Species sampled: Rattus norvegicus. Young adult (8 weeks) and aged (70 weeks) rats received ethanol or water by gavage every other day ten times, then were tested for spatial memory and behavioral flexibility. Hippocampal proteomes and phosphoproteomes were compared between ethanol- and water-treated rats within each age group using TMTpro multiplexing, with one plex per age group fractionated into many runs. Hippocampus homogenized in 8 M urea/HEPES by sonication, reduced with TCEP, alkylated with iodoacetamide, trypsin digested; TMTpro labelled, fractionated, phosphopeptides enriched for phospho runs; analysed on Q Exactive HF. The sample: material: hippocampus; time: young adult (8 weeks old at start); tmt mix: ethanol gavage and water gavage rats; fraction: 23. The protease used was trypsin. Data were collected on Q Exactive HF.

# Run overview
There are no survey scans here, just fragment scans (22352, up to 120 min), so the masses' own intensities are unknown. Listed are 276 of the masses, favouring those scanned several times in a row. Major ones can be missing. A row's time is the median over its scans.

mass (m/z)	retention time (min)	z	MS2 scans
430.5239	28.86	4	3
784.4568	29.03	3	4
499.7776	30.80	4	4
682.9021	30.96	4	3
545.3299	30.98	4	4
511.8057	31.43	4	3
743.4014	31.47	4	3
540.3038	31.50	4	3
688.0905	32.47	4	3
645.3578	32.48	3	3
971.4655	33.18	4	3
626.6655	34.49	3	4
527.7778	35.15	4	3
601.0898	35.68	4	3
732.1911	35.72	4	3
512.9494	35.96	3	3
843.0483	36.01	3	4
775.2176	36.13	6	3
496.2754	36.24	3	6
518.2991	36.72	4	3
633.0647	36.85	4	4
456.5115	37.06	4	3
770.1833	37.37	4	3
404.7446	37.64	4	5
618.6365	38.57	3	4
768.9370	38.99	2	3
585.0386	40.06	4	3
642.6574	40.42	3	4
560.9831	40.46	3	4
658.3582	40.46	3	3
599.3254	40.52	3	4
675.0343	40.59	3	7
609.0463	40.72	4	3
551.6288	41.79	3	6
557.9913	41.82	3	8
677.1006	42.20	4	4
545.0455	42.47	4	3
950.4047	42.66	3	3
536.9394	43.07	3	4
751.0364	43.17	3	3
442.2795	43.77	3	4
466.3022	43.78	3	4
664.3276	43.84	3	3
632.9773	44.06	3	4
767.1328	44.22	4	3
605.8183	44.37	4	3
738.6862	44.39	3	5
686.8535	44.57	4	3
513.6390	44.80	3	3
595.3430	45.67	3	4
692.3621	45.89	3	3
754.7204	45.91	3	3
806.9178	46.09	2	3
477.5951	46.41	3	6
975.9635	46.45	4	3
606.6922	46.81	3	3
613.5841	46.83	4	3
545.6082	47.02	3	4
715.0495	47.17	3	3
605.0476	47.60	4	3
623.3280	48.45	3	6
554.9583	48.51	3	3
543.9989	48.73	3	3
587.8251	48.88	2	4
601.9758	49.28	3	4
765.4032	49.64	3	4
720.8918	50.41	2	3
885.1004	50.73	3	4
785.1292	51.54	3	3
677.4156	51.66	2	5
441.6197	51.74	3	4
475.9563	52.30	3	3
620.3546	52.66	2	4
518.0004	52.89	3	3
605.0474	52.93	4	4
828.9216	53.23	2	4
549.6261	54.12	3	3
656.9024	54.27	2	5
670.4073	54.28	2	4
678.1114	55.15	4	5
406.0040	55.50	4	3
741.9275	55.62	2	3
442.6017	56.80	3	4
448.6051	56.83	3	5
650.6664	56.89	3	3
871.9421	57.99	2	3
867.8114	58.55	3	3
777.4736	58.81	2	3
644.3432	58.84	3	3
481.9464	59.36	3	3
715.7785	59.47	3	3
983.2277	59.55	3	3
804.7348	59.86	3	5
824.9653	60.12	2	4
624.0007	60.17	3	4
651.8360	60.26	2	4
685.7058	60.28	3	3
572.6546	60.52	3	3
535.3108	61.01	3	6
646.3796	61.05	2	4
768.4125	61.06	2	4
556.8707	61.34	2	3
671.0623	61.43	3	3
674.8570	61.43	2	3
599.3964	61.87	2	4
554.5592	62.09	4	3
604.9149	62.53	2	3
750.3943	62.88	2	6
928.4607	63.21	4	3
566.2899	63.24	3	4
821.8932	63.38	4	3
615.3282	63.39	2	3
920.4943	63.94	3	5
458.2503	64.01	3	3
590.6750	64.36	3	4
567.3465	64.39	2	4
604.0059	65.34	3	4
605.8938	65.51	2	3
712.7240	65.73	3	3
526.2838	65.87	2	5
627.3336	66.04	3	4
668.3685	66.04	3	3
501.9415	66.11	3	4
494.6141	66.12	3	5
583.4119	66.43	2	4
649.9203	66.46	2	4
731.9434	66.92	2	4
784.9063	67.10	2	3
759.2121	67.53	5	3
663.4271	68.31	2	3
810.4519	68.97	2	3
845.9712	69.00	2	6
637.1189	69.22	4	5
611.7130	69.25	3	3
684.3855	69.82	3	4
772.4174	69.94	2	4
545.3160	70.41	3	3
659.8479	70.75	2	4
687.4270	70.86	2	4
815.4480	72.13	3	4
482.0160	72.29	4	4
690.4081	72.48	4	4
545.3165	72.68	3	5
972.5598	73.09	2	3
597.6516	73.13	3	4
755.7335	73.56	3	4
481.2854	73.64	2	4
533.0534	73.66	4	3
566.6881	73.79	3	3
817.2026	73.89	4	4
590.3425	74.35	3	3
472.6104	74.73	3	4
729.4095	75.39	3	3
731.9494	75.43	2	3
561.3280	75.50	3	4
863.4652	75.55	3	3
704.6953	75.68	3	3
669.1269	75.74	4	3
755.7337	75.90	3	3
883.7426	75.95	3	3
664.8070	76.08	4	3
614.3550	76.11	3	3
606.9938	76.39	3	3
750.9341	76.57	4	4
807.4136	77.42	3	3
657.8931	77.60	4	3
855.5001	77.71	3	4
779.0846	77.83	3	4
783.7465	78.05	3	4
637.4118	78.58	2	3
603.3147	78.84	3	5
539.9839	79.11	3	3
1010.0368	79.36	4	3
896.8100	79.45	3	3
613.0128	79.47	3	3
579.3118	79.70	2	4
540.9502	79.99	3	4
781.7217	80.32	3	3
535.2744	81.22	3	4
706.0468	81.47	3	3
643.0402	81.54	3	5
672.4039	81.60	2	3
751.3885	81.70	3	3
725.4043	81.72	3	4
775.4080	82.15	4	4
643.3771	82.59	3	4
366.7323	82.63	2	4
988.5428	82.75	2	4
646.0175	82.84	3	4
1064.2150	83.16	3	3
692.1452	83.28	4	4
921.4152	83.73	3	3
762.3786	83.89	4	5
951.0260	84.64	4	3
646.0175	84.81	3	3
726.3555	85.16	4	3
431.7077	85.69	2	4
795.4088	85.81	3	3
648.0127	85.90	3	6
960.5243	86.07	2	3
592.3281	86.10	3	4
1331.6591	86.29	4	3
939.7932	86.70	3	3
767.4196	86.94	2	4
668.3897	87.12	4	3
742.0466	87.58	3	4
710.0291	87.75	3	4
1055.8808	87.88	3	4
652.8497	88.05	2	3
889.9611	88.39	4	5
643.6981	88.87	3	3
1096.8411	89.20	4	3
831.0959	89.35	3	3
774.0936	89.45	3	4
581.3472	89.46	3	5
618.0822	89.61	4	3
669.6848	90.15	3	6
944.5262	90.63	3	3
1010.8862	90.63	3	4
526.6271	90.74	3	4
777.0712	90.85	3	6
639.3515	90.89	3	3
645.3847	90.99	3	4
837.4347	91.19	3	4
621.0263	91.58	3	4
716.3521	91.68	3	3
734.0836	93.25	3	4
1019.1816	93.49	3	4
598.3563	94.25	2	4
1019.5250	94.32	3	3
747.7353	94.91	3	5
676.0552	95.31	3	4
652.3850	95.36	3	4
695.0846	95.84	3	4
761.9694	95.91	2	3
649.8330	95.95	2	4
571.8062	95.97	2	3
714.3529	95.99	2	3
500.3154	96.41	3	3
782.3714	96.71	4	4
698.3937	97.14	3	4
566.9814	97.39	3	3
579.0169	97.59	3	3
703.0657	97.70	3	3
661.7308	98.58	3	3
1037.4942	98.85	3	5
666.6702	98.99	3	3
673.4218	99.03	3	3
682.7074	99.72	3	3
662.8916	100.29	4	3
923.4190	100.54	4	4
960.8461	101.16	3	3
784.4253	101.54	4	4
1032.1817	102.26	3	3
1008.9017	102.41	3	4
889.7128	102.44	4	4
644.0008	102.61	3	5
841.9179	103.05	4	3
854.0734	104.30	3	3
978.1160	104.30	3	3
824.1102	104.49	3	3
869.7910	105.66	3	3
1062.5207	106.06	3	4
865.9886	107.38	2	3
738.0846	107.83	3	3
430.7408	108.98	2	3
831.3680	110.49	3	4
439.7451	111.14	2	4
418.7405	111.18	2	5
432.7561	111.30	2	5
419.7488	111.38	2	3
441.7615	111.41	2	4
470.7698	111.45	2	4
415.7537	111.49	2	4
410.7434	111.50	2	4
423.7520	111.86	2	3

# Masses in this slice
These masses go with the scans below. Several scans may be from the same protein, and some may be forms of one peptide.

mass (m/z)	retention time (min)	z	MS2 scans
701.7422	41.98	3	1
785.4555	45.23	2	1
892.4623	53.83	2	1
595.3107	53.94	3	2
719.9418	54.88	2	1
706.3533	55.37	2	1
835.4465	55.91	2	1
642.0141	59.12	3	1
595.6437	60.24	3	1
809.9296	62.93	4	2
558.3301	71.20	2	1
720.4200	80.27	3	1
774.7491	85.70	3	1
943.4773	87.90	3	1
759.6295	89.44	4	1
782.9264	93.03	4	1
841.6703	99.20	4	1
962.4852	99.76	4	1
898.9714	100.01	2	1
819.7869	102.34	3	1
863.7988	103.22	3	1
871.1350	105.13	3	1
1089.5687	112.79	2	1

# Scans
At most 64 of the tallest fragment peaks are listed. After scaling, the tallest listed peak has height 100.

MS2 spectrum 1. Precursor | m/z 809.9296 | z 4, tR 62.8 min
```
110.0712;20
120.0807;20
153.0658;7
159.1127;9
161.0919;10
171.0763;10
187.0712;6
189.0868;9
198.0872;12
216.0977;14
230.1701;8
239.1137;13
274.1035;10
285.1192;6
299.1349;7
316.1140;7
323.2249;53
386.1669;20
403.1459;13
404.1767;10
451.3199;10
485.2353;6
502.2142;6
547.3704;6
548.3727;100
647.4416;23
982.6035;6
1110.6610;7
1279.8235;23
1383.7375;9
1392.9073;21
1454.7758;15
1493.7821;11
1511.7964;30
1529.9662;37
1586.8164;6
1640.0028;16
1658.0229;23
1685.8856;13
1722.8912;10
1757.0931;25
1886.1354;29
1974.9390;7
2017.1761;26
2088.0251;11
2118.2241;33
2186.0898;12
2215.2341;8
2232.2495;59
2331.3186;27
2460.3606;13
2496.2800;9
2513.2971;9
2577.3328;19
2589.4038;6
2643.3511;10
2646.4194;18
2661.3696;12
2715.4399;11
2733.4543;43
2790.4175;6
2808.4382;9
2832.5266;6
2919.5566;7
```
Best hit: [TMTpro]-TSQSVSGEEVDTMEVQHLSQIVPK[TMTpro]
Chance of being right: 0.60
Protein: Calcium-transporting ATPase type 2C member 1 (Atp2c1, Q64566), if the peptide is right
Fragment ions: 451.32 -> y1+ +K[TMTpro], 548.37 -> y2+ +P, 647.44 -> y3+ +V, 110.07 -> imm H

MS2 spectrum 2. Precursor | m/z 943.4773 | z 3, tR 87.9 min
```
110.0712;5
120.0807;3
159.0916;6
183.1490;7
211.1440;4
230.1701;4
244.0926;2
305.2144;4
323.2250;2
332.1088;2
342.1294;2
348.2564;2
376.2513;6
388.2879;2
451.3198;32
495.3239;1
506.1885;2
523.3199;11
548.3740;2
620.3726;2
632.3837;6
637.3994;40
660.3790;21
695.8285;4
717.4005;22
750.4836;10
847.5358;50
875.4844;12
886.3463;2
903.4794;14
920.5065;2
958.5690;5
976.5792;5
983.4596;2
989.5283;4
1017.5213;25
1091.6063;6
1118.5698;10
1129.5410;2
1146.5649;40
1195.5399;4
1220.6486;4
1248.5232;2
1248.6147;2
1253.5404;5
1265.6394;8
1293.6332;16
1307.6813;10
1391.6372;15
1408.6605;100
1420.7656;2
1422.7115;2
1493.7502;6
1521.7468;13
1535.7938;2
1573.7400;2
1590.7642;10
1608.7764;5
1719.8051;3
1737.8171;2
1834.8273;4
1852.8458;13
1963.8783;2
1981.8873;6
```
Best hit: [TMTpro]-AFHGWNEFDISEDEPLWK[TMTpro]
Chance of being right: 0.99
Protein: Calcium-transporting ATPase type 2C member 1 (Atp2c1, Q64566)
Fragment ions: 451.32 -> y1+ +K[TMTpro], 637.40 -> y2+ +W, 750.48 -> y3+ +L, 847.54 -> y4+ +P, 976.58 -> y5+ +E, 1091.61 -> y6+ +D, 1220.65 -> y7+ +E, 1307.68 -> y8+ +S, 1420.77 -> y9+ +I, 1535.79 -> y10+ +D, 376.25 -> b1+ +[TMTpro]-A, 523.32 -> b2+ +F, 660.38 -> b3+ +H, 717.40 -> b4+ +G, 903.48 -> b5+ +W, 1017.52 -> b6+ +N, 1146.56 -> b7+ +E, 1293.63 -> b8+ +F, 1408.66 -> b9+ +D, 1521.75 -> b10+ +I, 1608.78 -> b11+ +S, 1737.82 -> b12+ +E, 1852.85 -> b13+ +D, 1981.89 -> b14+ +E, 620.37 -> y2-NH3+, 958.57 -> y5-H2O+, 1129.54 -> b7-NH3+, 1391.64 -> b9-NH3+, 695.83 -> b9-H2O++, 1590.76 -> b11-H2O+, 1719.81 -> b12-H2O+, 1834.83 -> b13-H2O+, 1963.88 -> b14-H2O+, 348.26 -> a1+, 495.32 -> a2+, 632.38 -> a3+, 875.48 -> a5+, 989.53 -> a6+, 1118.57 -> a7+, 1265.64 -> a8+, 1493.75 -> a10+, 183.15 -> int. PL-CO, 211.14 -> int. PL, 244.09 -> int. NE, 332.11 -> int. SED, 342.13 -> int. DEP, 506.19 -> int. NEFD, 110.07 -> imm H, 120.08 -> imm F, 159.09 -> imm W, 305.21 -> whole tag

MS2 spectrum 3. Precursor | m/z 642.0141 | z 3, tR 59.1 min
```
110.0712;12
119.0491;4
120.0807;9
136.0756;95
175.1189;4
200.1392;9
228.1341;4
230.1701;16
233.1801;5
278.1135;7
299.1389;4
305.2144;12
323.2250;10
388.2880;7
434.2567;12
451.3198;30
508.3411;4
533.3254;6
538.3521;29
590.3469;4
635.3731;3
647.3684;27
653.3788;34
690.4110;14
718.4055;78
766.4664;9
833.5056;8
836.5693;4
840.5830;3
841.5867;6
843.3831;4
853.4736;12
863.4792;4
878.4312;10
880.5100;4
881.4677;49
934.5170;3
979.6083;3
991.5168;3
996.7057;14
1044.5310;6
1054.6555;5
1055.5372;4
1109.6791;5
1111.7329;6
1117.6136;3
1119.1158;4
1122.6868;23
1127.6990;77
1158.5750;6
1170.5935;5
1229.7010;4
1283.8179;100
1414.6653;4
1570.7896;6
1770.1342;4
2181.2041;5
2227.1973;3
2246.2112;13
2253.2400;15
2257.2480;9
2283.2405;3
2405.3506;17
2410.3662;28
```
Best hit: [TMTpro]-EVGGAYYNLDSK[TMTpro]
Chance of being right: 0.99
Protein: Josephin-1 (Josd1, Q5BJY4)
Fragment ions: 451.32 -> y1+ +K[TMTpro], 538.35 -> y2+ +S, 653.38 -> y3+ +D, 766.47 -> y4+ +L, 880.51 -> y5+ +N, 434.26 -> b1+ +[TMTpro]-E, 533.33 -> b2+ +V, 590.35 -> b3+ +G, 647.37 -> b4+ +G, 718.41 -> b5+ +A, 881.47 -> b6+ +Y, 1044.53 -> b7+ +Y, 1158.58 -> b8+ +N, 635.37 -> y3-H2O+, 863.48 -> y5-NH3+, 690.41 -> a5+, 853.47 -> a6+, 200.14 -> int. NL-CO, 228.13 -> int. NL, 278.11 -> int. YN, 136.08 -> imm Y, 305.21 -> whole tag

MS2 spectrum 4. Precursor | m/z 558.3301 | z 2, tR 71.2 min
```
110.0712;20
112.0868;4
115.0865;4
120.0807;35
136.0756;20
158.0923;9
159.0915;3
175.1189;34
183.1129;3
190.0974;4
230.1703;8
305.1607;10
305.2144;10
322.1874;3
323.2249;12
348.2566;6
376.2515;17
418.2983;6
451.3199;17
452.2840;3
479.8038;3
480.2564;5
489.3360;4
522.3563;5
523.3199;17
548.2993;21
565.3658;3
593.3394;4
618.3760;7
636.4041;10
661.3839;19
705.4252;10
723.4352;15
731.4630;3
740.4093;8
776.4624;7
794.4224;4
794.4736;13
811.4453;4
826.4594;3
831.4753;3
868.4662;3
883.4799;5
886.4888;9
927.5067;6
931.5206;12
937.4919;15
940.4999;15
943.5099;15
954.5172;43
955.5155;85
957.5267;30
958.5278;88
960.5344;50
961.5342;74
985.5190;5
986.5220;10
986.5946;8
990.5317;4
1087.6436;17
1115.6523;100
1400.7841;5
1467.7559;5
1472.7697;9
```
Best hit: [TMTpro]-AFLSAFR
Chance of being right: 0.99
Protein: Neuropeptide Y receptor type 2 (Npy2r, Q9ERC0)
Fragment ions: 175.12 -> y1+ +R, 322.19 -> y2+ +F, 480.26 -> y4+ +SA, 593.34 -> y5+ +L, 740.41 -> y6+ +F, 376.25 -> b1+ +[TMTpro]-A, 523.32 -> b2+ +F, 636.40 -> b3+ +L, 723.44 -> b4+ +S, 794.47 -> b5+ +A, 158.09 -> y1-NH3+, 305.16 -> y2-NH3+, 705.43 -> b4-H2O+, 776.46 -> b5-H2O+, 348.26 -> a1+, 1115.65 -> prec+, 112.09 -> imm R-NH3, 120.08 -> imm F, 305.21 -> whole tag

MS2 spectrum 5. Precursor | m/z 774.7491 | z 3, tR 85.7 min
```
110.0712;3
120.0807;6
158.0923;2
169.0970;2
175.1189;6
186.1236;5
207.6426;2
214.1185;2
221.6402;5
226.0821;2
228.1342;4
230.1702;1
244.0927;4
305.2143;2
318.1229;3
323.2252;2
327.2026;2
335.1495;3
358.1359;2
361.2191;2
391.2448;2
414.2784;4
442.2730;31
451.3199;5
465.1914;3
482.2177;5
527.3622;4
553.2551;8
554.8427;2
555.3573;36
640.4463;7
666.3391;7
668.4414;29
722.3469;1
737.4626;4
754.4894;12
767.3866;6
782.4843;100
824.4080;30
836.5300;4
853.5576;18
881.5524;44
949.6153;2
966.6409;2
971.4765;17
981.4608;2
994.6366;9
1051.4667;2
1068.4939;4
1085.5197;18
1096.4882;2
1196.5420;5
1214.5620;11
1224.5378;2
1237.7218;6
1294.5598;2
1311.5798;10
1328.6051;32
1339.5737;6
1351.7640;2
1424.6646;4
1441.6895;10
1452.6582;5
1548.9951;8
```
Best hit: [TMTpro]-HLLNVINENFGTLAFC[Carbamidomethyl]R
Chance of being right: 0.99
Protein: Methionine aminopeptidase 2 (Metap2, P38062)
Fragment ions: 175.12 -> y1+ +R, 335.15 -> y2+ +C[Carbamidomethyl], 482.22 -> y3+ +F, 553.26 -> y4+ +A, 666.34 -> y5+ +L, 767.39 -> y6+ +T, 824.41 -> y7+ +G, 971.48 -> y8+ +F, 1085.52 -> y9+ +N, 1214.56 -> y10+ +E, 1328.61 -> y11+ +N, 1441.69 -> y12+ +I, 442.27 -> b1+ +[TMTpro]-H, 221.64 -> b1++, 555.36 -> b2+ +L, 668.44 -> b3+ +L, 782.48 -> b4+ +N, 881.55 -> b5+ +V, 994.64 -> b6+ +I, 554.84 -> b7++ +N, 1237.72 -> b8+ +E, 1351.76 -> b9+ +N, 158.09 -> y1-NH3+, 318.12 -> y2-NH3+, 465.19 -> y3-NH3+, 1068.49 -> y9-NH3+, 1196.54 -> y10-H2O+, 1311.58 -> y11-NH3+, 1424.66 -> y12-NH3+, 414.28 -> a1+, 527.36 -> a2+, 640.45 -> a3+, 754.49 -> a4+, 853.56 -> a5+, 966.64 -> a6+, 186.12 -> int. NV-CO, 214.12 -> int. NV, 226.08 -> int. NE-H2O, 228.13 -> int. LN, 244.09 -> int. NE, 327.20 -> int. LNV, 358.14 -> int. NEN, 110.07 -> imm H, 120.08 -> imm F, 305.21 -> whole tag

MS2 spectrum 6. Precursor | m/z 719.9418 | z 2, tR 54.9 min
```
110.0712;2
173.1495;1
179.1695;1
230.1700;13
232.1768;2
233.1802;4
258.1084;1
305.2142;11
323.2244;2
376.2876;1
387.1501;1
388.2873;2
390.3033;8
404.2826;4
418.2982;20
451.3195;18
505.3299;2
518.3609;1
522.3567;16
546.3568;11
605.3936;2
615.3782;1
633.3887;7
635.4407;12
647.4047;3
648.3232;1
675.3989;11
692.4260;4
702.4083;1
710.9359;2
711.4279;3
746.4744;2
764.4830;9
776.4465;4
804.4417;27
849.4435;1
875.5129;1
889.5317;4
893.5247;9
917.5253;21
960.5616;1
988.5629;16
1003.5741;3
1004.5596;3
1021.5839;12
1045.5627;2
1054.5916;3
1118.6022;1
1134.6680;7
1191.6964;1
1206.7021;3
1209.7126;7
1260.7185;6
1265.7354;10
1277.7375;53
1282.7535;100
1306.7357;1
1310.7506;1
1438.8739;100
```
Best hit: [TMTpro]-LQEEIAK[TMTpro]
Chance of being right: 0.55
Also possible: [TMTpro]-LQEELAK[TMTpro] (prob. 0.40)
Mass alone cannot separate the I and L versions.
Protein: Unconventional myosin-Va (Myo5a, Q9QYF3) (or a close relative)
Fragment ions, assuming the first: 451.32 -> y1+ +K[TMTpro], 522.36 -> y2+ +A, 635.44 -> y3+ +I, 764.48 -> y4+ +E, 893.52 -> y5+ +E, 1021.58 -> y6+ +Q, 418.30 -> b1+ +[TMTpro]-L, 546.36 -> b2+ +Q, 675.40 -> b3+ +E, 804.44 -> b4+ +E, 917.53 -> b5+ +I, 988.56 -> b6+ +A, 505.33 -> y2-NH3+, 746.47 -> y4-H2O+, 875.51 -> y5-H2O+, 1003.57 -> y6-H2O+, 1004.56 -> y6-NH3+, 390.30 -> a1+, 518.36 -> a2+, 647.40 -> a3+, 776.45 -> a4+, 889.53 -> a5+, 960.56 -> a6+, 710.94 -> prec-H2O++, 711.43 -> prec-NH3++, 1438.87 -> prec+, 387.15 -> int. QEE, 305.21 -> whole tag

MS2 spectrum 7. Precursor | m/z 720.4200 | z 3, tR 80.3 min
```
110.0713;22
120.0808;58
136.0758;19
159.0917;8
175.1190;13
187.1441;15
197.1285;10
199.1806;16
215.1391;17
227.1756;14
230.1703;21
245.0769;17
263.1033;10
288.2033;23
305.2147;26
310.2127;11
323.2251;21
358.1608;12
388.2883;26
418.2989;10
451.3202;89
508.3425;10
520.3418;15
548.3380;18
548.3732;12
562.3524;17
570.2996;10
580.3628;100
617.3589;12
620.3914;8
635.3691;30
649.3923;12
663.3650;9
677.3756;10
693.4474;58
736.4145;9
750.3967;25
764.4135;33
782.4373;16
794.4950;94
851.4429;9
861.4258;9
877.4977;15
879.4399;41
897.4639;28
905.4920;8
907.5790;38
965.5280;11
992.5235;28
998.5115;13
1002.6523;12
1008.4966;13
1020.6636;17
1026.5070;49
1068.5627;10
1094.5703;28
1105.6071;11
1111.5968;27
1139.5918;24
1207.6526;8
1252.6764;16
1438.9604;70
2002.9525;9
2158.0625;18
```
Best hit: FDSK[TMTpro]DEILLTLEK[TMTpro]
Chance of being right: 0.99
Protein: Mitochondrial-processing peptidase subunit alpha (Pmpca, P20069)
Fragment ions: 451.32 -> y1+ +K[TMTpro], 580.36 -> y2+ +E, 693.45 -> y3+ +L, 794.50 -> y4+ +T, 907.58 -> y5+ +L, 1020.66 -> y6+ +L, 263.10 -> b2+ +FD, 782.44 -> b4+ +SK[TMTpro], 897.46 -> b5+ +D, 1026.51 -> b6+ +E, 1139.59 -> b7+ +I, 570.30 -> b7++, 1252.68 -> b8+ +L, 562.35 -> y2-H2O+, 1002.65 -> y6-H2O+, 1008.50 -> b6-H2O+, 998.51 -> a6+, 1111.60 -> a7+, 187.14 -> int. LT-CO, 197.13 -> int. LT-H2O, 199.18 -> int. IL-CO, 215.14 -> int. LT, 227.18 -> int. IL, 245.08 -> int. DE, 358.16 -> int. DEI, 520.34 -> int. SK[TMTpro], 548.34 -> int. K[TMTpro]D, 617.36 -> int. DSK[TMTpro]-H2O, 635.37 -> int. DSK[TMTpro], 677.38 -> int. K[TMTpro]DE, 750.40 -> int. DSK[TMTpro]D, 764.41 -> int. SK[TMTpro]DE, 120.08 -> imm F, 305.21 -> whole tag

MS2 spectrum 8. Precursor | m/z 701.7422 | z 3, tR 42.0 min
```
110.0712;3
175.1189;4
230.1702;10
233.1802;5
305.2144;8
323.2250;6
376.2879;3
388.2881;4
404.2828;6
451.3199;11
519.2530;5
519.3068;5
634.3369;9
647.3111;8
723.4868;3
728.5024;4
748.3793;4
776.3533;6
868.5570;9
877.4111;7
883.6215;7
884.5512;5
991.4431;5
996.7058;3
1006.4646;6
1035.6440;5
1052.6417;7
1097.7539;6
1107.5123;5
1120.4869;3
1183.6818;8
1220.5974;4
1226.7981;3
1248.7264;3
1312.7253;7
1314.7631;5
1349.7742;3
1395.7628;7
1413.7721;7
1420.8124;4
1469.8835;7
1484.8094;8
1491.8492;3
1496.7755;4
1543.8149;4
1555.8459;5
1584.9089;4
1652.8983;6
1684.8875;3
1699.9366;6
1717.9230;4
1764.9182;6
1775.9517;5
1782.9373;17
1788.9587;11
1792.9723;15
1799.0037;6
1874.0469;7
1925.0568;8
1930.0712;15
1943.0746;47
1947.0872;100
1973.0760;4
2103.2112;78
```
Best hit: [TMTpro]-VDDNEETIK[TMTpro]K[TMTpro]
Chance of being right: 0.99
Protein: Adenylate kinase isoenzyme 1 (Ak1, P39069)
Fragment ions: 451.32 -> y1+ +K[TMTpro], 883.62 -> y2+ +K[TMTpro], 996.71 -> y3+ +I, 1097.75 -> y4+ +T, 1226.80 -> y5+ +E, 1469.88 -> y7+ +NE, 1584.91 -> y8+ +D, 1699.94 -> y9+ +D, 404.28 -> b1+ +[TMTpro]-V, 519.31 -> b2+ +D, 634.34 -> b3+ +D, 748.38 -> b4+ +N, 1006.46 -> b6+ +EE, 1107.51 -> b7+ +T, 1220.60 -> b8+ +I, 1652.90 -> b9+ +K[TMTpro], 376.29 -> a1+, 2103.21 -> prec+, 305.21 -> whole tag

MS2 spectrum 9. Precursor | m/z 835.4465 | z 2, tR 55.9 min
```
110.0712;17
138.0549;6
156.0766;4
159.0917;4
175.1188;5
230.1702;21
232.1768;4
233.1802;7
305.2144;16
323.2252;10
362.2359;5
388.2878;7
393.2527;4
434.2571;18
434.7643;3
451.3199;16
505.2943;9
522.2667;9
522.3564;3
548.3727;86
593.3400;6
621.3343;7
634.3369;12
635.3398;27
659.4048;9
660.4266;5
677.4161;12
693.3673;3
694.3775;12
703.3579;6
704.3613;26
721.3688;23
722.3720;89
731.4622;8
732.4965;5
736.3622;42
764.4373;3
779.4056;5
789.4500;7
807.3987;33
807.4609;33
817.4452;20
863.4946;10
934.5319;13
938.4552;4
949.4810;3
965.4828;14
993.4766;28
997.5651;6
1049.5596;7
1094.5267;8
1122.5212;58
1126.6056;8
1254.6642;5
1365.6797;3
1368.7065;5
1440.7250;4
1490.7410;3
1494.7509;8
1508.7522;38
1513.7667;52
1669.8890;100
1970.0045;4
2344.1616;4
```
Best hit: [TMTpro]-GC[Carbamidomethyl]VDAWEPK[TMTpro]
Chance of being right: 0.99
Protein: Similar to putative RNA methyltransferase (Predicted) (Mrm3, A6HGV3)
Fragment ions: 451.32 -> y1+ +K[TMTpro], 548.37 -> y2+ +P, 677.42 -> y3+ +E, 863.49 -> y4+ +W, 934.53 -> y5+ +A, 1049.56 -> y6+ +D, 362.24 -> b1+ +[TMTpro]-G, 522.27 -> b2+ +C[Carbamidomethyl], 621.33 -> b3+ +V, 736.36 -> b4+ +D, 807.40 -> b5+ +A, 993.48 -> b6+ +W, 1122.52 -> b7+ +E, 659.40 -> y3-H2O+, 593.34 -> a3+, 779.41 -> a5+, 965.48 -> a6+, 1094.53 -> a7+, 1669.89 -> prec+, 159.09 -> imm W, 305.21 -> whole tag

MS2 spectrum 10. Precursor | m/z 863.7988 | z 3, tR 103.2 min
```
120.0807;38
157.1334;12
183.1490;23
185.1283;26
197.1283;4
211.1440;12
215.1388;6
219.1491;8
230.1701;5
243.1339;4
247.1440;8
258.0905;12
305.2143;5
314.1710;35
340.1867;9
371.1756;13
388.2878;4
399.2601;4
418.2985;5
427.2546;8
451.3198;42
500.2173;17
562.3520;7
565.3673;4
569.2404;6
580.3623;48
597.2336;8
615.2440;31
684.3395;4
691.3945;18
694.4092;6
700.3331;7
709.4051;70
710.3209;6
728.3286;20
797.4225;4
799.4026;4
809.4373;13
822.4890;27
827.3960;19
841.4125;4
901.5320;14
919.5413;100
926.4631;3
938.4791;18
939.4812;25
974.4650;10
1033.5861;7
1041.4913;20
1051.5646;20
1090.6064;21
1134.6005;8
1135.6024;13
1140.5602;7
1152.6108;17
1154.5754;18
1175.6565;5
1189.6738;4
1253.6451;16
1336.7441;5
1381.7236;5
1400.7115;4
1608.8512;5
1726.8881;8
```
Best hit: LAELPC[Carbamidomethyl]LEDLVFVGNPLEEK[TMTpro]
Chance of being right: 0.99
Protein: Dynein axonemal light chain 1 (Dnal1, A0A096MJZ0)
Fragment ions: 451.32 -> y1+ +K[TMTpro], 580.36 -> y2+ +E, 709.41 -> y3+ +E, 822.49 -> y4+ +L, 919.54 -> y5+ +P, 1033.59 -> y6+ +N, 1090.61 -> y7+ +G, 1189.67 -> y8+ +V, 1336.74 -> y9+ +F, 185.13 -> b2+ +LA, 314.17 -> b3+ +E, 427.25 -> b4+ +L, 684.34 -> b6+ +PC[Carbamidomethyl], 797.42 -> b7+ +L, 926.46 -> b8+ +E, 1041.49 -> b9+ +D, 1154.58 -> b10+ +L, 1253.65 -> b11+ +V, 1400.71 -> b12+ +F, 562.35 -> y2-H2O+, 691.39 -> y3-H2O+, 901.53 -> y5-H2O+, 157.13 -> a2+, 399.26 -> a4+, 183.15 -> int. LP-CO, 211.14 -> int. LP, 215.14 -> int. EL-CO, 219.15 -> int. VF-CO, 243.13 -> int. EL, 247.14 -> int. VF, 258.09 -> int. PC[Carbamidomethyl], 340.19 -> int. ELP, 371.18 -> int. LPC[Carbamidomethyl], 500.22 -> int. ELPC[Carbamidomethyl], 615.24 -> int. PC[Carbamidomethyl]LED, 728.33 -> int. PC[Carbamidomethyl]LEDL, 120.08 -> imm F, 305.21 -> whole tag

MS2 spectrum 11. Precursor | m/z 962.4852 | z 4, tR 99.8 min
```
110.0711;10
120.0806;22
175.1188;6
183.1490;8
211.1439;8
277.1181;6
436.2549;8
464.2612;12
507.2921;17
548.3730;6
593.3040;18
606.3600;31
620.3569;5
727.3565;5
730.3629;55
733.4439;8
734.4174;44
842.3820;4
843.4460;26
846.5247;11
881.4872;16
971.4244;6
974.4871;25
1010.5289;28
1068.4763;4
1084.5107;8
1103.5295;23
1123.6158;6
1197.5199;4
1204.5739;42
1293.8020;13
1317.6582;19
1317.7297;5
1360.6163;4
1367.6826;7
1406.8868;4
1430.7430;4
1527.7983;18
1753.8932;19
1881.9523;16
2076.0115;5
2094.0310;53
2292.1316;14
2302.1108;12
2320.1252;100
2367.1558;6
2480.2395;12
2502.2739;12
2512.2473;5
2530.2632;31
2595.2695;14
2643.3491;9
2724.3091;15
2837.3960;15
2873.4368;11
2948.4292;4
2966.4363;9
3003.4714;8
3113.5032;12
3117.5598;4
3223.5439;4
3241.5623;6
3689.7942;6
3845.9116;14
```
Best hit: [TMTpro]-MAVQFELEDLNMRPDPEPLLTEMIHEAAFR
Chance of being right: 0.99
Protein: Mitochondrial-processing peptidase subunit alpha (Pmpca, P20069)
Fragment ions: 175.12 -> y1+ +R, 464.26 -> y4+ +AAF, 593.30 -> y5+ +E, 730.36 -> y6+ +H, 843.45 -> y7+ +I, 974.49 -> y8+ +M, 1103.53 -> y9+ +E, 1204.57 -> y10+ +T, 1317.66 -> y11+ +L, 1430.74 -> y12+ +L, 1527.80 -> y13+ +P, 1753.89 -> y15+ +PE, 2367.16 -> y20+, 2480.24 -> y21+ +L, 2595.27 -> y22+ +D, 2724.31 -> y23+ +E, 2837.40 -> y24+ +L, 2966.44 -> y25+ +E, 3113.50 -> y26+ +F, 3241.56 -> y27+ +Q, 436.25 -> b1+ +[TMTpro]-M, 507.29 -> b2+ +A, 606.36 -> b3+ +V, 734.42 -> b4+ +Q, 881.49 -> b5+ +F, 1010.53 -> b6+ +E, 1123.62 -> b7+ +L, 1367.68 -> b9+ +ED, 1881.95 -> b13+, 2094.03 -> b15+ +PD, 2320.13 -> b17+ +PE, 2530.26 -> b19+ +PL, 2643.35 -> b20+ +L, 2873.44 -> b22+ +TE, 3117.56 -> b24+ +MI, 2948.43 -> y25-H2O+, 3223.54 -> y27-H2O+, 2076.01 -> b15-H2O+, 2302.11 -> b17-H2O+, 2512.25 -> b19-H2O+, 2292.13 -> a17+, 2502.27 -> a19+, 183.15 -> int. PL-CO, 211.14 -> int. PL, 277.12 -> int. FE, 110.07 -> imm H, 120.08 -> imm F

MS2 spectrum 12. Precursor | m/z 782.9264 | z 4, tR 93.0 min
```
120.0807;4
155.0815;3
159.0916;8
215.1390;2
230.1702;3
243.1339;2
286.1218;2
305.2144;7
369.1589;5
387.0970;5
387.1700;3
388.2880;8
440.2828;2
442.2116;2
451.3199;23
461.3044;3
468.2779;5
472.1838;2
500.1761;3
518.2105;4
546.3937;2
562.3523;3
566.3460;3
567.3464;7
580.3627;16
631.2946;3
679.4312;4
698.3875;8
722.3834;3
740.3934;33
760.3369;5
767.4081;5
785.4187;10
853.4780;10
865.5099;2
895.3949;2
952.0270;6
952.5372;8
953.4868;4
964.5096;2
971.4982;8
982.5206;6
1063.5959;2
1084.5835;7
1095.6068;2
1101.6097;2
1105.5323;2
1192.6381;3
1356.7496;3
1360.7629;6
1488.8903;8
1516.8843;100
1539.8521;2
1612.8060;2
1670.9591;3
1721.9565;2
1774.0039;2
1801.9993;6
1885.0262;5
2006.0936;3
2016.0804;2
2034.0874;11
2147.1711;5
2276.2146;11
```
Best hit: [TMTpro]-YVMSWIK[TMTpro]PGMTMIEIC[Carbamidomethyl]EK[TMTpro]
Chance of being right: 0.99
Protein: Methionine aminopeptidase 2 (Metap2, P38062)
Fragment ions: 451.32 -> y1+ +K[TMTpro], 580.36 -> y2+ +E, 740.39 -> y3+ +C[Carbamidomethyl], 853.48 -> y4+ +I, 982.52 -> y5+ +E, 1095.61 -> y6+ +I, 1612.81 -> y11+, 468.28 -> b1+ +[TMTpro]-Y, 567.35 -> b2+ +V, 698.39 -> b3+ +M, 785.42 -> b4+ +S, 971.50 -> b5+ +W, 1084.58 -> b6+ +I, 1516.88 -> b7+ +K[TMTpro], 1670.96 -> b9+ +PG, 1802.00 -> b10+ +M, 952.03 -> b11++ +T, 2034.09 -> b12+ +M, 2147.17 -> b13+ +I, 2276.21 -> b14+ +E, 562.35 -> y2-H2O+, 722.38 -> y3-H2O+, 964.51 -> y5-H2O+, 767.41 -> b4-H2O+, 953.49 -> b5-H2O+, 1885.03 -> b11-H2O+, 2016.08 -> b12-H2O+, 440.28 -> a1+, 1488.89 -> a7+, 1774.00 -> a10+, 2006.09 -> a12+, 155.08 -> int. PG, 215.14 -> int. IE-CO, 243.13 -> int. IE, 286.12 -> int. PGM, 387.17 -> int. PGMT, 518.21 -> int. PGMTM, 546.39 -> int. IK[TMTpro], 631.29 -> int. PGMTMI, 159.09 -> imm W, 305.21 -> whole tag, 952.54 -> b11++ M+1

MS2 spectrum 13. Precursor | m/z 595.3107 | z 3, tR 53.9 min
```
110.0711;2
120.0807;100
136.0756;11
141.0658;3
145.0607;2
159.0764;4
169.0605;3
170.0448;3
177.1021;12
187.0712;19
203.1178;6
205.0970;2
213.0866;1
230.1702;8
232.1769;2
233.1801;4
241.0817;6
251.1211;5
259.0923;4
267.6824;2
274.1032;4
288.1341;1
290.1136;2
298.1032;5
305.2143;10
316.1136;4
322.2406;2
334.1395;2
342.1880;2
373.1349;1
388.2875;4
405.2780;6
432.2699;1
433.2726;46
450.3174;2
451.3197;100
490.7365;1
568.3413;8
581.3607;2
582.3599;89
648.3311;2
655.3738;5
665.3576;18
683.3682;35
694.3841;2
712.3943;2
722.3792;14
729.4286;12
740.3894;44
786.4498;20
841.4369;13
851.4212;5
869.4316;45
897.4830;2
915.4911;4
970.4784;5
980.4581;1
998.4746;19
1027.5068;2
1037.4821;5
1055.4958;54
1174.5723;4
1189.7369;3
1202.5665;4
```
Best hit: [TMTpro]-QYSGEEGFMK[TMTpro]
Chance of being right: 0.99
Protein: Unconventional myosin-Va (Myo5a, Q9QYF3)
Fragment ions: 451.32 -> y1+ +K[TMTpro], 582.36 -> y2+ +M, 729.43 -> y3+ +F, 786.45 -> y4+ +G, 915.49 -> y5+ +E, 433.27 -> b1+ +[TMTpro]-Q, 683.37 -> b3+ +YS, 740.39 -> b4+ +G, 869.43 -> b5+ +E, 998.47 -> b6+ +E, 1055.50 -> b7+ +G, 1202.57 -> b8+ +F, 897.48 -> y5-H2O+, 1027.51 -> y6-NH3+, 665.36 -> b3-H2O+, 722.38 -> b4-H2O+, 851.42 -> b5-H2O+, 980.46 -> b6-H2O+, 1037.48 -> b7-H2O+, 405.28 -> a1+, 568.34 -> a2+, 655.37 -> a3+, 712.39 -> a4+, 841.44 -> a5+, 970.48 -> a6+, 1174.57 -> a8+, 145.06 -> int. SG, 159.08 -> int. GE-CO, 169.06 -> int. GE-H2O, 177.10 -> int. GF-CO, 187.07 -> int. GE, 205.10 -> int. GF, 241.08 -> int. EE-H2O, 259.09 -> int. EE, 274.10 -> int. SGE, 298.10 -> int. GEE-H2O, 316.11 -> int. GEE, 334.14 -> int. EGF, 373.13 -> int. GEEG, 120.08 -> imm F, 136.08 -> imm Y, 305.21 -> whole tag

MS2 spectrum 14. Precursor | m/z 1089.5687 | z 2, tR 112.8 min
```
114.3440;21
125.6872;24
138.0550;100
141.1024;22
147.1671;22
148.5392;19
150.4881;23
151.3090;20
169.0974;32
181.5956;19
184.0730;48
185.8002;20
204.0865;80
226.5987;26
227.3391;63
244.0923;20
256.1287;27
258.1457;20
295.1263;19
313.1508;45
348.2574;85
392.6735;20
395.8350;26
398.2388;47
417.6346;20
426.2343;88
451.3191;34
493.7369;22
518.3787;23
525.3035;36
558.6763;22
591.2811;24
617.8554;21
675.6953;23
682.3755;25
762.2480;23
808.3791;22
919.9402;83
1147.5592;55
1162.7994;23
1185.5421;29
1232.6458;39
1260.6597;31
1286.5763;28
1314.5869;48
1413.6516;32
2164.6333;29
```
Best hit: unknown

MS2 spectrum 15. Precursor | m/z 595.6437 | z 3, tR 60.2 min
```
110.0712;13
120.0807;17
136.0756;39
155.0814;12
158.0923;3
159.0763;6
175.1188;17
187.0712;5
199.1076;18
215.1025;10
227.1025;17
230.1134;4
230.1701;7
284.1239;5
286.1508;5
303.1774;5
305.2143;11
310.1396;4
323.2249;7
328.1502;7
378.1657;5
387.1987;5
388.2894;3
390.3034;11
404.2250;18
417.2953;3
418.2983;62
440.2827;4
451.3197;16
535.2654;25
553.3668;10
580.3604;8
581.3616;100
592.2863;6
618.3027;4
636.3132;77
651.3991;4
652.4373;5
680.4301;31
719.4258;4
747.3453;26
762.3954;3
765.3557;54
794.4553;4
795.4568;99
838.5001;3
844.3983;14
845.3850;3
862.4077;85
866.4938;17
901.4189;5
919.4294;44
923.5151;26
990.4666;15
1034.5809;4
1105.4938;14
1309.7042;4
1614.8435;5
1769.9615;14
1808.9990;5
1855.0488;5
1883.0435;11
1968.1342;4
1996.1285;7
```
Best hit: [TMTpro]-LYVDAGPETMTQR
Chance of being right: 0.99
Protein: Adenylate kinase isoenzyme 1 (Ak1, P39069)
Fragment ions: 175.12 -> y1+ +R, 303.18 -> y2+ +Q, 404.23 -> y3+ +T, 535.27 -> y4+ +M, 636.31 -> y5+ +T, 765.36 -> y6+ +E, 862.41 -> y7+ +P, 919.43 -> y8+ +G, 990.47 -> y9+ +A, 1105.49 -> y10+ +D, 418.30 -> b1+ +[TMTpro]-L, 581.36 -> b2+ +Y, 680.43 -> b3+ +V, 795.46 -> b4+ +D, 866.49 -> b5+ +A, 923.52 -> b6+ +G, 158.09 -> y1-NH3+, 286.15 -> y2-NH3+, 387.20 -> y3-NH3+, 618.30 -> y5-H2O+, 747.35 -> y6-H2O+, 844.40 -> y7-H2O+, 845.39 -> y7-NH3+, 901.42 -> y8-H2O+, 390.30 -> a1+, 553.37 -> a2+, 652.44 -> a3+, 838.50 -> a5+, 155.08 -> int. GP, 159.08 -> int. DA-CO, 187.07 -> int. DA, 199.11 -> int. PE-CO, 215.10 -> int. VD, 227.10 -> int. PE, 230.11 -> int. TQ, 284.12 -> int. GPE, 310.14 -> int. PET-H2O, 328.15 -> int. PET, 378.17 -> int. YVD, 136.08 -> imm Y, 305.21 -> whole tag

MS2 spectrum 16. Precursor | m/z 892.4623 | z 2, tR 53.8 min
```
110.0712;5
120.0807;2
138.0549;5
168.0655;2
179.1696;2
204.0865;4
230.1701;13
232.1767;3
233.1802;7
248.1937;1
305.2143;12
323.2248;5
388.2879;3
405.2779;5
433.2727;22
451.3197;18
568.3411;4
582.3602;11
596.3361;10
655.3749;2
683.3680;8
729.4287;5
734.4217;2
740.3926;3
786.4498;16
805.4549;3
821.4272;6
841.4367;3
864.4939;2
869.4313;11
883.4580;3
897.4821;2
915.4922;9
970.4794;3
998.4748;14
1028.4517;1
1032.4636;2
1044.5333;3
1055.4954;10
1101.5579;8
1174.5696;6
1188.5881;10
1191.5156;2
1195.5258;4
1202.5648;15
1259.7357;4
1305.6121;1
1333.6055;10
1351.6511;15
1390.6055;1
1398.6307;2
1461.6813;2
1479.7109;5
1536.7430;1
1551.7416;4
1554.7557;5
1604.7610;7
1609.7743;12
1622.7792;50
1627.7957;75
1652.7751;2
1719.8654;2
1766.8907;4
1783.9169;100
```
Same neutral mass as scan 13, at another charge and at about the same time. Shared peaks include scan 13's b6+, b7+, b8+, y1+, y2+, y3+, y4+ and y5+.
Best hit: [TMTpro]-QYSGEEGFMK[TMTpro]
Chance of being right: 0.99
Protein: Unconventional myosin-Va (Myo5a, Q9QYF3)
Fragment ions: 451.32 -> y1+ +K[TMTpro], 582.36 -> y2+ +M, 729.43 -> y3+ +F, 786.45 -> y4+ +G, 915.49 -> y5+ +E, 1044.53 -> y6+ +E, 1101.56 -> y7+ +G, 1188.59 -> y8+ +S, 1351.65 -> y9+ +Y, 433.27 -> b1+ +[TMTpro]-Q, 596.34 -> b2+ +Y, 683.37 -> b3+ +S, 740.39 -> b4+ +G, 869.43 -> b5+ +E, 998.47 -> b6+ +E, 1055.50 -> b7+ +G, 1202.56 -> b8+ +F, 1333.61 -> b9+ +M, 897.48 -> y5-H2O+, 405.28 -> a1+, 568.34 -> a2+, 655.37 -> a3+, 841.44 -> a5+, 970.48 -> a6+, 1174.57 -> a8+, 1305.61 -> a9+, 883.46 -> prec-H2O++, 1783.92 -> prec+, 120.08 -> imm F, 305.21 -> whole tag

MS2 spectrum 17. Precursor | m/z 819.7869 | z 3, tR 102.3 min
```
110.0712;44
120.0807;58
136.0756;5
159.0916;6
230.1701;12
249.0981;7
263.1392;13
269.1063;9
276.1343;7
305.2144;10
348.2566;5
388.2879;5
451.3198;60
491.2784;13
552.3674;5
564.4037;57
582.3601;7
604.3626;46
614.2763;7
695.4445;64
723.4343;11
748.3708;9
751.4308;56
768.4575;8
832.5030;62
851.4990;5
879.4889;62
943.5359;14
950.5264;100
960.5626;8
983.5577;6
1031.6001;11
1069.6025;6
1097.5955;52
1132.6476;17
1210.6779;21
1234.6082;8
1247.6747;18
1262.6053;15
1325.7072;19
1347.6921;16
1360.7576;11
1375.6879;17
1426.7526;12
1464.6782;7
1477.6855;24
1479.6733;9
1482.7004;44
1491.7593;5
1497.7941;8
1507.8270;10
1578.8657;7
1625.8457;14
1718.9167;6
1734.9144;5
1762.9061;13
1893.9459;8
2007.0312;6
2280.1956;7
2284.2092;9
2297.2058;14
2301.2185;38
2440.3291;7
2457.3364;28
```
Best hit: [TMTpro]-GELFQAFIDTAQHMLK[TMTpro]
Chance of being right: 0.99
Protein: Gamma-tubulin complex component (Tubgcp4, A6HPM6)
Fragment ions: 451.32 -> y1+ +K[TMTpro], 564.40 -> y2+ +L, 695.44 -> y3+ +M, 832.50 -> y4+ +H, 960.56 -> y5+ +Q, 1031.60 -> y6+ +A, 1132.65 -> y7+ +T, 1247.67 -> y8+ +D, 1360.76 -> y9+ +I, 1507.83 -> y10+ +F, 1578.87 -> y11+ +A, 491.28 -> b2+ +[TMTpro]-GE, 604.36 -> b3+ +L, 751.43 -> b4+ +F, 879.49 -> b5+ +Q, 950.53 -> b6+ +A, 1097.60 -> b7+ +F, 1210.68 -> b8+ +I, 1325.71 -> b9+ +D, 1426.75 -> b10+ +T, 1497.79 -> b11+ +A, 1625.85 -> b12+ +Q, 1762.91 -> b13+ +H, 1893.95 -> b14+ +M, 2007.03 -> b15+ +L, 943.54 -> y5-NH3+, 723.43 -> a4+, 851.50 -> a5+, 1069.60 -> a7+, 1734.91 -> a13+, 2457.34 -> prec+, 269.11 -> int. HM, 276.13 -> int. FQ, 110.07 -> imm H, 120.08 -> imm F, 305.21 -> whole tag

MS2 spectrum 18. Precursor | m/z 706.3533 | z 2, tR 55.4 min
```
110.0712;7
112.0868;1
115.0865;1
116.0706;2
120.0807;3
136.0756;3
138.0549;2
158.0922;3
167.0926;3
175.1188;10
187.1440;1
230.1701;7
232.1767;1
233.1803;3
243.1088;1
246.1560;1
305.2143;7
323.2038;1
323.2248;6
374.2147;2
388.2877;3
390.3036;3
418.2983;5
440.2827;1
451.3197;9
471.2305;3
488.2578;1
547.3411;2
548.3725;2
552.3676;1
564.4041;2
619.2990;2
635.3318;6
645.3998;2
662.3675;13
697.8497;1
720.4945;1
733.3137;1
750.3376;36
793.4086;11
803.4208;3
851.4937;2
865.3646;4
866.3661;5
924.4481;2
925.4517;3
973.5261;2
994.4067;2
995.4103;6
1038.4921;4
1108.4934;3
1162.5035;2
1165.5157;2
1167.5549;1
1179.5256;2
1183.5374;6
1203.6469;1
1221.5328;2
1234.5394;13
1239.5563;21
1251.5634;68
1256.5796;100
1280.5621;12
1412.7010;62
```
Best hit: [TMTpro]-IEDMMNQAR
Chance of being right: 0.99
Protein: Huntingtin-interacting protein 1-related protein (Hip1r, Q99PW9)
Fragment ions: 175.12 -> y1+ +R, 246.16 -> y2+ +A, 374.21 -> y3+ +Q, 488.26 -> y4+ +N, 619.30 -> y5+ +M, 750.34 -> y6+ +M, 865.36 -> y7+ +D, 994.41 -> y8+ +E, 418.30 -> b1+ +[TMTpro]-I, 547.34 -> b2+ +E, 662.37 -> b3+ +D, 793.41 -> b4+ +M, 924.45 -> b5+ +M, 1038.49 -> b6+ +N, 158.09 -> y1-NH3+, 471.23 -> y4-NH3+, 733.31 -> y6-NH3+, 390.30 -> a1+, 112.09 -> imm R-NH3, 305.21 -> whole tag

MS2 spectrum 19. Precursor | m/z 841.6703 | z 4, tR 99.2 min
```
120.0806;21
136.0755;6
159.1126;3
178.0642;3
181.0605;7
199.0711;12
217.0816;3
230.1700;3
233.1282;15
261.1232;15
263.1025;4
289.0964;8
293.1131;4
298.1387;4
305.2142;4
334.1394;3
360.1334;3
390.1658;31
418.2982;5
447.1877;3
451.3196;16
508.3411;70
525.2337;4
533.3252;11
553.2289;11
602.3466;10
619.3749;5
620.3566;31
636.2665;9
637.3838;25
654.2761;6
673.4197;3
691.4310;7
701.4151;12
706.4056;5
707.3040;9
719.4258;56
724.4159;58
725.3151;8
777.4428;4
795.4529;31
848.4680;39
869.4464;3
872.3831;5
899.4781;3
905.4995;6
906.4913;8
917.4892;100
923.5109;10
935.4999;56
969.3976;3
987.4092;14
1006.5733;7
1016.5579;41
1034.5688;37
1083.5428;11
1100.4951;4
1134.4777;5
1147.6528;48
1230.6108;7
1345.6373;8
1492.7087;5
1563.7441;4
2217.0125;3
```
Best hit: [TMTpro]-LDSVESVLPYEYTAFDFC[Carbamidomethyl]QASEGK[TMTpro]
Chance of being right: 0.99
Protein: Transmembrane 9 superfamily member 2 (Tm9sf2, Q66HG5)
Fragment ions: 451.32 -> y1+ +K[TMTpro], 508.34 -> y2+ +G, 637.38 -> y3+ +E, 724.42 -> y4+ +S, 795.45 -> y5+ +A, 923.51 -> y6+ +Q, 1083.54 -> y7+ +C[Carbamidomethyl], 1230.61 -> y8+ +F, 1345.64 -> y9+ +D, 1492.71 -> y10+ +F, 1563.74 -> y11+ +A, 2217.01 -> y16+, 418.30 -> b1+ +[TMTpro]-L, 533.33 -> b2+ +D, 620.36 -> b3+ +S, 719.43 -> b4+ +V, 848.47 -> b5+ +E, 935.50 -> b6+ +S, 1034.57 -> b7+ +V, 1147.65 -> b8+ +L, 619.37 -> y3-H2O+, 706.41 -> y4-H2O+, 777.44 -> y5-H2O+, 905.50 -> y6-H2O+, 906.49 -> y6-NH3+, 1100.50 -> y16-NH3++, 602.35 -> b3-H2O+, 701.42 -> b4-H2O+, 917.49 -> b6-H2O+, 1016.56 -> b7-H2O+, 691.43 -> a4+, 1006.57 -> a7+, 199.07 -> int. ES-H2O, 217.08 -> int. ES, 233.13 -> int. PY-CO, 261.12 -> int. PY, 263.10 -> int. FD, 289.10 -> int. C[Carbamidomethyl]Q, 293.11 -> int. YE, 334.14 -> int. AFD, 360.13 -> int. C[Carbamidomethyl]QA, 390.17 -> int. PYE, 553.23 -> int. PYEY, 654.28 -> int. PYEYT, 725.32 -> int. PYEYTA, 120.08 -> imm F, 136.08 -> imm Y, 305.21 -> whole tag

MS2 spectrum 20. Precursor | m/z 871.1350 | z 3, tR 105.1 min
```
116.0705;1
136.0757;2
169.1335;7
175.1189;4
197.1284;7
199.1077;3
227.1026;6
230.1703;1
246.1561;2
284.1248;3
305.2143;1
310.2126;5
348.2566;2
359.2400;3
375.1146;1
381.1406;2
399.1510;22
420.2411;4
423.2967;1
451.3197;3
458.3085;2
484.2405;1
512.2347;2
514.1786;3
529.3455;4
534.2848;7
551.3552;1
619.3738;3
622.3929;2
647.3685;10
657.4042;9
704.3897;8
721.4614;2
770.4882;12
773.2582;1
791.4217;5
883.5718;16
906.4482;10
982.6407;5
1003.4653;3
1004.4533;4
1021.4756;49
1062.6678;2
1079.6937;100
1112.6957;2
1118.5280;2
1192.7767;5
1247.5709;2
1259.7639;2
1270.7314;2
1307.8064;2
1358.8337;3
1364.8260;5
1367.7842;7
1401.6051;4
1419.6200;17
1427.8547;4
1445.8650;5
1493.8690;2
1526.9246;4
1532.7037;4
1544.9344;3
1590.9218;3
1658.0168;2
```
Best hit: [TMTpro]-DNLGSDDPEGDIPVLLQAVLAR
Chance of being right: 0.99
Protein: Nipped-B protein (Nipbl, A0A0G2K0J4)
Fragment ions: 175.12 -> y1+ +R, 246.16 -> y2+ +A, 359.24 -> y3+ +L, 458.31 -> y4+ +V, 529.35 -> y5+ +A, 657.40 -> y6+ +Q, 770.49 -> y7+ +L, 883.57 -> y8+ +L, 982.64 -> y9+ +V, 1079.69 -> y10+ +P, 1192.78 -> y11+ +I, 1307.81 -> y12+ +D, 1364.83 -> y13+ +G, 1493.87 -> y14+ +E, 1590.92 -> y15+ +P, 420.24 -> b1+ +[TMTpro]-D, 534.28 -> b2+ +N, 647.37 -> b3+ +L, 704.39 -> b4+ +G, 791.42 -> b5+ +S, 906.45 -> b6+ +D, 1021.48 -> b7+ +D, 1118.53 -> b8+ +P, 1247.57 -> b9+ +E, 1419.62 -> b11+ +GD, 1532.70 -> b12+ +I, 1062.67 -> y10-NH3+, 1003.47 -> b7-H2O+, 1004.45 -> b7-NH3+, 1401.61 -> b11-H2O+, 619.37 -> a3+, 169.13 -> int. PV-CO, 197.13 -> int. PV, 199.11 -> int. PE-CO, 227.10 -> int. PE, 284.12 -> int. PEG, 310.21 -> int. IPV, 375.11 -> int. GSDD, 399.15 -> int. DPEG, 423.30 -> int. IPVL, 512.23 -> int. PEGDI, 551.36 -> int. PVLLQ, 622.39 -> int. PVLLQA, 305.21 -> whole tag

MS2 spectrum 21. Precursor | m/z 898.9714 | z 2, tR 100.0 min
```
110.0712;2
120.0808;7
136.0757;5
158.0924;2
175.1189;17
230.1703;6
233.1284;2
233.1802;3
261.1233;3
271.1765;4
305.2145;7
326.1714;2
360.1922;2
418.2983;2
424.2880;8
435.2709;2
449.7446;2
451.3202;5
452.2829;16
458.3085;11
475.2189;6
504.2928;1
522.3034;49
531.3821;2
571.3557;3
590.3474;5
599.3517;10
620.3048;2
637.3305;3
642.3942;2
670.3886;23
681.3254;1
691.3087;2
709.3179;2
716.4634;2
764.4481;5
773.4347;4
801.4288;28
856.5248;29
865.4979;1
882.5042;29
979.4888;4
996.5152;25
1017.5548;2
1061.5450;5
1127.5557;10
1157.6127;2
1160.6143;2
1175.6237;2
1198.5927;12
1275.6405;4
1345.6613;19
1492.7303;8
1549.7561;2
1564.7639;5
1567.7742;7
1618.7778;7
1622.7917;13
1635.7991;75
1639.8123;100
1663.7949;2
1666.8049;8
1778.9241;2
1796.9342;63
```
Best hit: [TMTpro]-FFAMPYVDSFIR
Chance of being right: 0.99
Protein: Large ribosomal subunit protein uL29m (Mrpl47, F7EW23)
Fragment ions: 175.12 -> y1+ +R, 435.27 -> y3+ +FI, 522.30 -> y4+ +S, 637.33 -> y5+ +D, 996.52 -> y8+ +PYV, 1127.56 -> y9+ +M, 1198.59 -> y10+ +A, 1345.66 -> y11+ +F, 452.28 -> b1+ +[TMTpro]-F, 599.35 -> b2+ +F, 670.39 -> b3+ +A, 801.43 -> b4+ +M, 1061.55 -> b6+ +PY, 1160.61 -> b7+ +V, 1275.64 -> b8+ +D, 158.09 -> y1-NH3+, 271.18 -> y2-NH3+, 504.29 -> y4-H2O+, 620.30 -> y5-NH3+, 360.19 -> y6-NH3++, 979.49 -> y8-NH3+, 424.29 -> a1+, 571.36 -> a2+, 642.39 -> a3+, 773.43 -> a4+, 1796.93 -> prec+, 475.22 -> int. PYVD, 709.32 -> int. PYVDSF, 120.08 -> imm F, 136.08 -> imm Y, 305.21 -> whole tag

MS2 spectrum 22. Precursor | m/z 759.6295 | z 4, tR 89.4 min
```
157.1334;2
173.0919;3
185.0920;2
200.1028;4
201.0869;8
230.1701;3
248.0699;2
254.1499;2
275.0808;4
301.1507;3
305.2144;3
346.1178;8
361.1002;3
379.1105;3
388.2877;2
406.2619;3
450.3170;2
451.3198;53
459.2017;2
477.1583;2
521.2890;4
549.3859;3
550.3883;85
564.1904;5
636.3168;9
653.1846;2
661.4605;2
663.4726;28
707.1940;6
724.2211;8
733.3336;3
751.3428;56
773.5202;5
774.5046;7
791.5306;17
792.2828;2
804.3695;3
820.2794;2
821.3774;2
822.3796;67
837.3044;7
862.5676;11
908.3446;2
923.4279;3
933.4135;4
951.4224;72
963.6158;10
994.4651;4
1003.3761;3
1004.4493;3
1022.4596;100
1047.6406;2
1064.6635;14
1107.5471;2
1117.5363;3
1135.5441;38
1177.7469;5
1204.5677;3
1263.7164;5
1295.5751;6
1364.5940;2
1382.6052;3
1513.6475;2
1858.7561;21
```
Best hit: [TMTpro]-TDDDAEAIC[Carbamidomethyl]SMC[Carbamidomethyl]NALTTAQIVK[TMTpro]
Chance of being right: 0.99
Protein: Unconventional myosin-Va (Myo5a, Q9QYF3)
Fragment ions: 451.32 -> y1+ +K[TMTpro], 550.39 -> y2+ +V, 663.47 -> y3+ +I, 791.53 -> y4+ +Q, 862.57 -> y5+ +A, 963.62 -> y6+ +T, 1064.66 -> y7+ +T, 1177.75 -> y8+ +L, 406.26 -> b1+ +[TMTpro]-T, 521.29 -> b2+ +D, 636.32 -> b3+ +D, 751.34 -> b4+ +D, 822.38 -> b5+ +A, 951.42 -> b6+ +E, 1022.46 -> b7+ +A, 1135.54 -> b8+ +I, 1295.58 -> b9+ +C[Carbamidomethyl], 1382.61 -> b10+ +S, 1513.65 -> b11+ +M, 1858.76 -> b14+ +C[Carbamidomethyl]NA, 773.52 -> y4-H2O+, 774.50 -> y4-NH3+, 1047.64 -> y7-NH3+, 733.33 -> b4-H2O+, 804.37 -> b5-H2O+, 933.41 -> b6-H2O+, 1004.45 -> b7-H2O+, 1117.54 -> b8-H2O+, 1364.59 -> b10-H2O+, 923.43 -> a6+, 994.47 -> a7+, 1107.55 -> a8+, 173.09 -> int. TA, 200.10 -> int. AQ, 201.09 -> int. AE, 248.07 -> int. C[Carbamidomethyl]S, 275.08 -> int. C[Carbamidomethyl]N, 301.15 -> int. TAQ, 346.12 -> int. C[Carbamidomethyl]NA, 361.10 -> int. C[Carbamidomethyl]SM-H2O, 379.11 -> int. C[Carbamidomethyl]SM, 459.20 -> int. C[Carbamidomethyl]NAL, 477.16 -> int. MC[Carbamidomethyl]NA, 305.21 -> whole tag

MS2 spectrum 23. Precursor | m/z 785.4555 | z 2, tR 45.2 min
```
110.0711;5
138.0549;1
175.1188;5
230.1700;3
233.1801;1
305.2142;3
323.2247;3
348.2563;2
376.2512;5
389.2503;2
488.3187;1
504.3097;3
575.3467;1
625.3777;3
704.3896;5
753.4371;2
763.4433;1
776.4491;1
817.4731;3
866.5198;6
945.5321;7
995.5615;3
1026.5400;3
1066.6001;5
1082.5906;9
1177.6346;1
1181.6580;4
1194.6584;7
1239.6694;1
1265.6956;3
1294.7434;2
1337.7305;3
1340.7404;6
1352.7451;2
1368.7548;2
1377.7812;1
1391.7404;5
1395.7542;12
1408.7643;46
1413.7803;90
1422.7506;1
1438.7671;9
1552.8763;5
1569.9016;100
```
Best hit: [TMTpro]-AQAEIQHVLTR
Chance of being right: 0.99
Protein: Sphingomyelin phosphodiesterase 2 (Smpd2, Q9ET64)
Fragment ions: 175.12 -> y1+ +R, 389.25 -> y3+ +LT, 488.32 -> y4+ +V, 625.38 -> y5+ +H, 753.44 -> y6+ +Q, 866.52 -> y7+ +I, 995.56 -> y8+ +E, 1066.60 -> y9+ +A, 1194.66 -> y10+ +Q, 376.25 -> b1+ +[TMTpro]-A, 504.31 -> b2+ +Q, 575.35 -> b3+ +A, 704.39 -> b4+ +E, 817.47 -> b5+ +I, 945.53 -> b6+ +Q, 1082.59 -> b7+ +H, 1181.66 -> b8+ +V, 1294.74 -> b9+ +L, 1177.63 -> y10-NH3+, 1377.78 -> b10-H2O+, 348.26 -> a1+, 776.45 -> prec-H2O++, 1569.90 -> prec+, 110.07 -> imm H, 305.21 -> whole tag

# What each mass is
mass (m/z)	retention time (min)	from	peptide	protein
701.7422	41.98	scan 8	[TMTpro]-VDDNEETIK[TMTpro]K[TMTpro]	Ak1
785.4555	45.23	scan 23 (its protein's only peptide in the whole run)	[TMTpro]-AQAEIQHVLTR	Smpd2 (rests on one peptide)
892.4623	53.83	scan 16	[TMTpro]-QYSGEEGFMK[TMTpro]	Myo5a
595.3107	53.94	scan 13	[TMTpro]-QYSGEEGFMK[TMTpro]	Myo5a
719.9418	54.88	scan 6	[TMTpro]-LQEEIAK[TMTpro] (I or L uncertain)	Myo5a (or a close relative)
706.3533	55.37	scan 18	[TMTpro]-IEDMMNQAR	Hip1r
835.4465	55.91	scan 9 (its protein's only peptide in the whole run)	[TMTpro]-GC[Carbamidomethyl]VDAWEPK[TMTpro]	Mrm3 (rests on one peptide)
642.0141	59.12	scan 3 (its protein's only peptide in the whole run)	[TMTpro]-EVGGAYYNLDSK[TMTpro]	Josd1 (rests on one peptide)
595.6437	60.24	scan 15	[TMTpro]-LYVDAGPETMTQR	Ak1
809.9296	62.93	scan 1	[TMTpro]-TSQSVSGEEVDTMEVQHLSQIVPK[TMTpro] (uncertain)	Atp2c1, if the peptide is right
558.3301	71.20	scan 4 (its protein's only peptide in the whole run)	[TMTpro]-AFLSAFR	Npy2r (rests on one peptide)
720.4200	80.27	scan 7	FDSK[TMTpro]DEILLTLEK[TMTpro]	Pmpca
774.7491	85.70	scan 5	[TMTpro]-HLLNVINENFGTLAFC[Carbamidomethyl]R	Metap2
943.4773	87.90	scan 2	[TMTpro]-AFHGWNEFDISEDEPLWK[TMTpro]	Atp2c1
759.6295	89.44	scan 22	[TMTpro]-TDDDAEAIC[Carbamidomethyl]SMC[Carbamidomethyl]NALTTAQIVK[TMTpro]	Myo5a
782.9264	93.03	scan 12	[TMTpro]-YVMSWIK[TMTpro]PGMTMIEIC[Carbamidomethyl]EK[TMTpro]	Metap2
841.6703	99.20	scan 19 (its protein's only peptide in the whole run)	[TMTpro]-LDSVESVLPYEYTAFDFC[Carbamidomethyl]QASEGK[TMTpro]	Tm9sf2 (rests on one peptide)
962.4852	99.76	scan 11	[TMTpro]-MAVQFELEDLNMRPDPEPLLTEMIHEAAFR	Pmpca
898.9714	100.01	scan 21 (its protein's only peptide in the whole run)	[TMTpro]-FFAMPYVDSFIR	Mrpl47 (rests on one peptide)
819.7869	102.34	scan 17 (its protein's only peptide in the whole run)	[TMTpro]-GELFQAFIDTAQHMLK[TMTpro]	Tubgcp4 (rests on one peptide)
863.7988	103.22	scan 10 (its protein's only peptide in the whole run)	LAELPC[Carbamidomethyl]LEDLVFVGNPLEEK[TMTpro]	Dnal1 (rests on one peptide)
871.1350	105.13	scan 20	[TMTpro]-DNLGSDDPEGDIPVLLQAVLAR	Nipbl
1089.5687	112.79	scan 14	unassigned	-

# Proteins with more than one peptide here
- Scans 5 and 12: 2 peptides of Methionine aminopeptidase 2 (Metap2, P38062). These scans cover residues 182-199 and 401-417 of its 478 residues.
- Scans 6, 13, 16 and 22: 3 peptides of Unconventional myosin-Va (Myo5a, Q9QYF3). These scans cover residues 988-994, 1543-1552 and 1733-1754 of its 1828 residues. 1 of the peptides could also come from a close relative.
- Scans 7 and 11: 2 peptides of Mitochondrial-processing peptidase subunit alpha (Pmpca, P20069). These scans cover residues 122-134 and 185-214 of its 524 residues.
- Scans 8 and 15: 2 peptides of Adenylate kinase isoenzyme 1 (Ak1, P39069). These scans cover residues 116-128 and 139-148 of its 194 residues.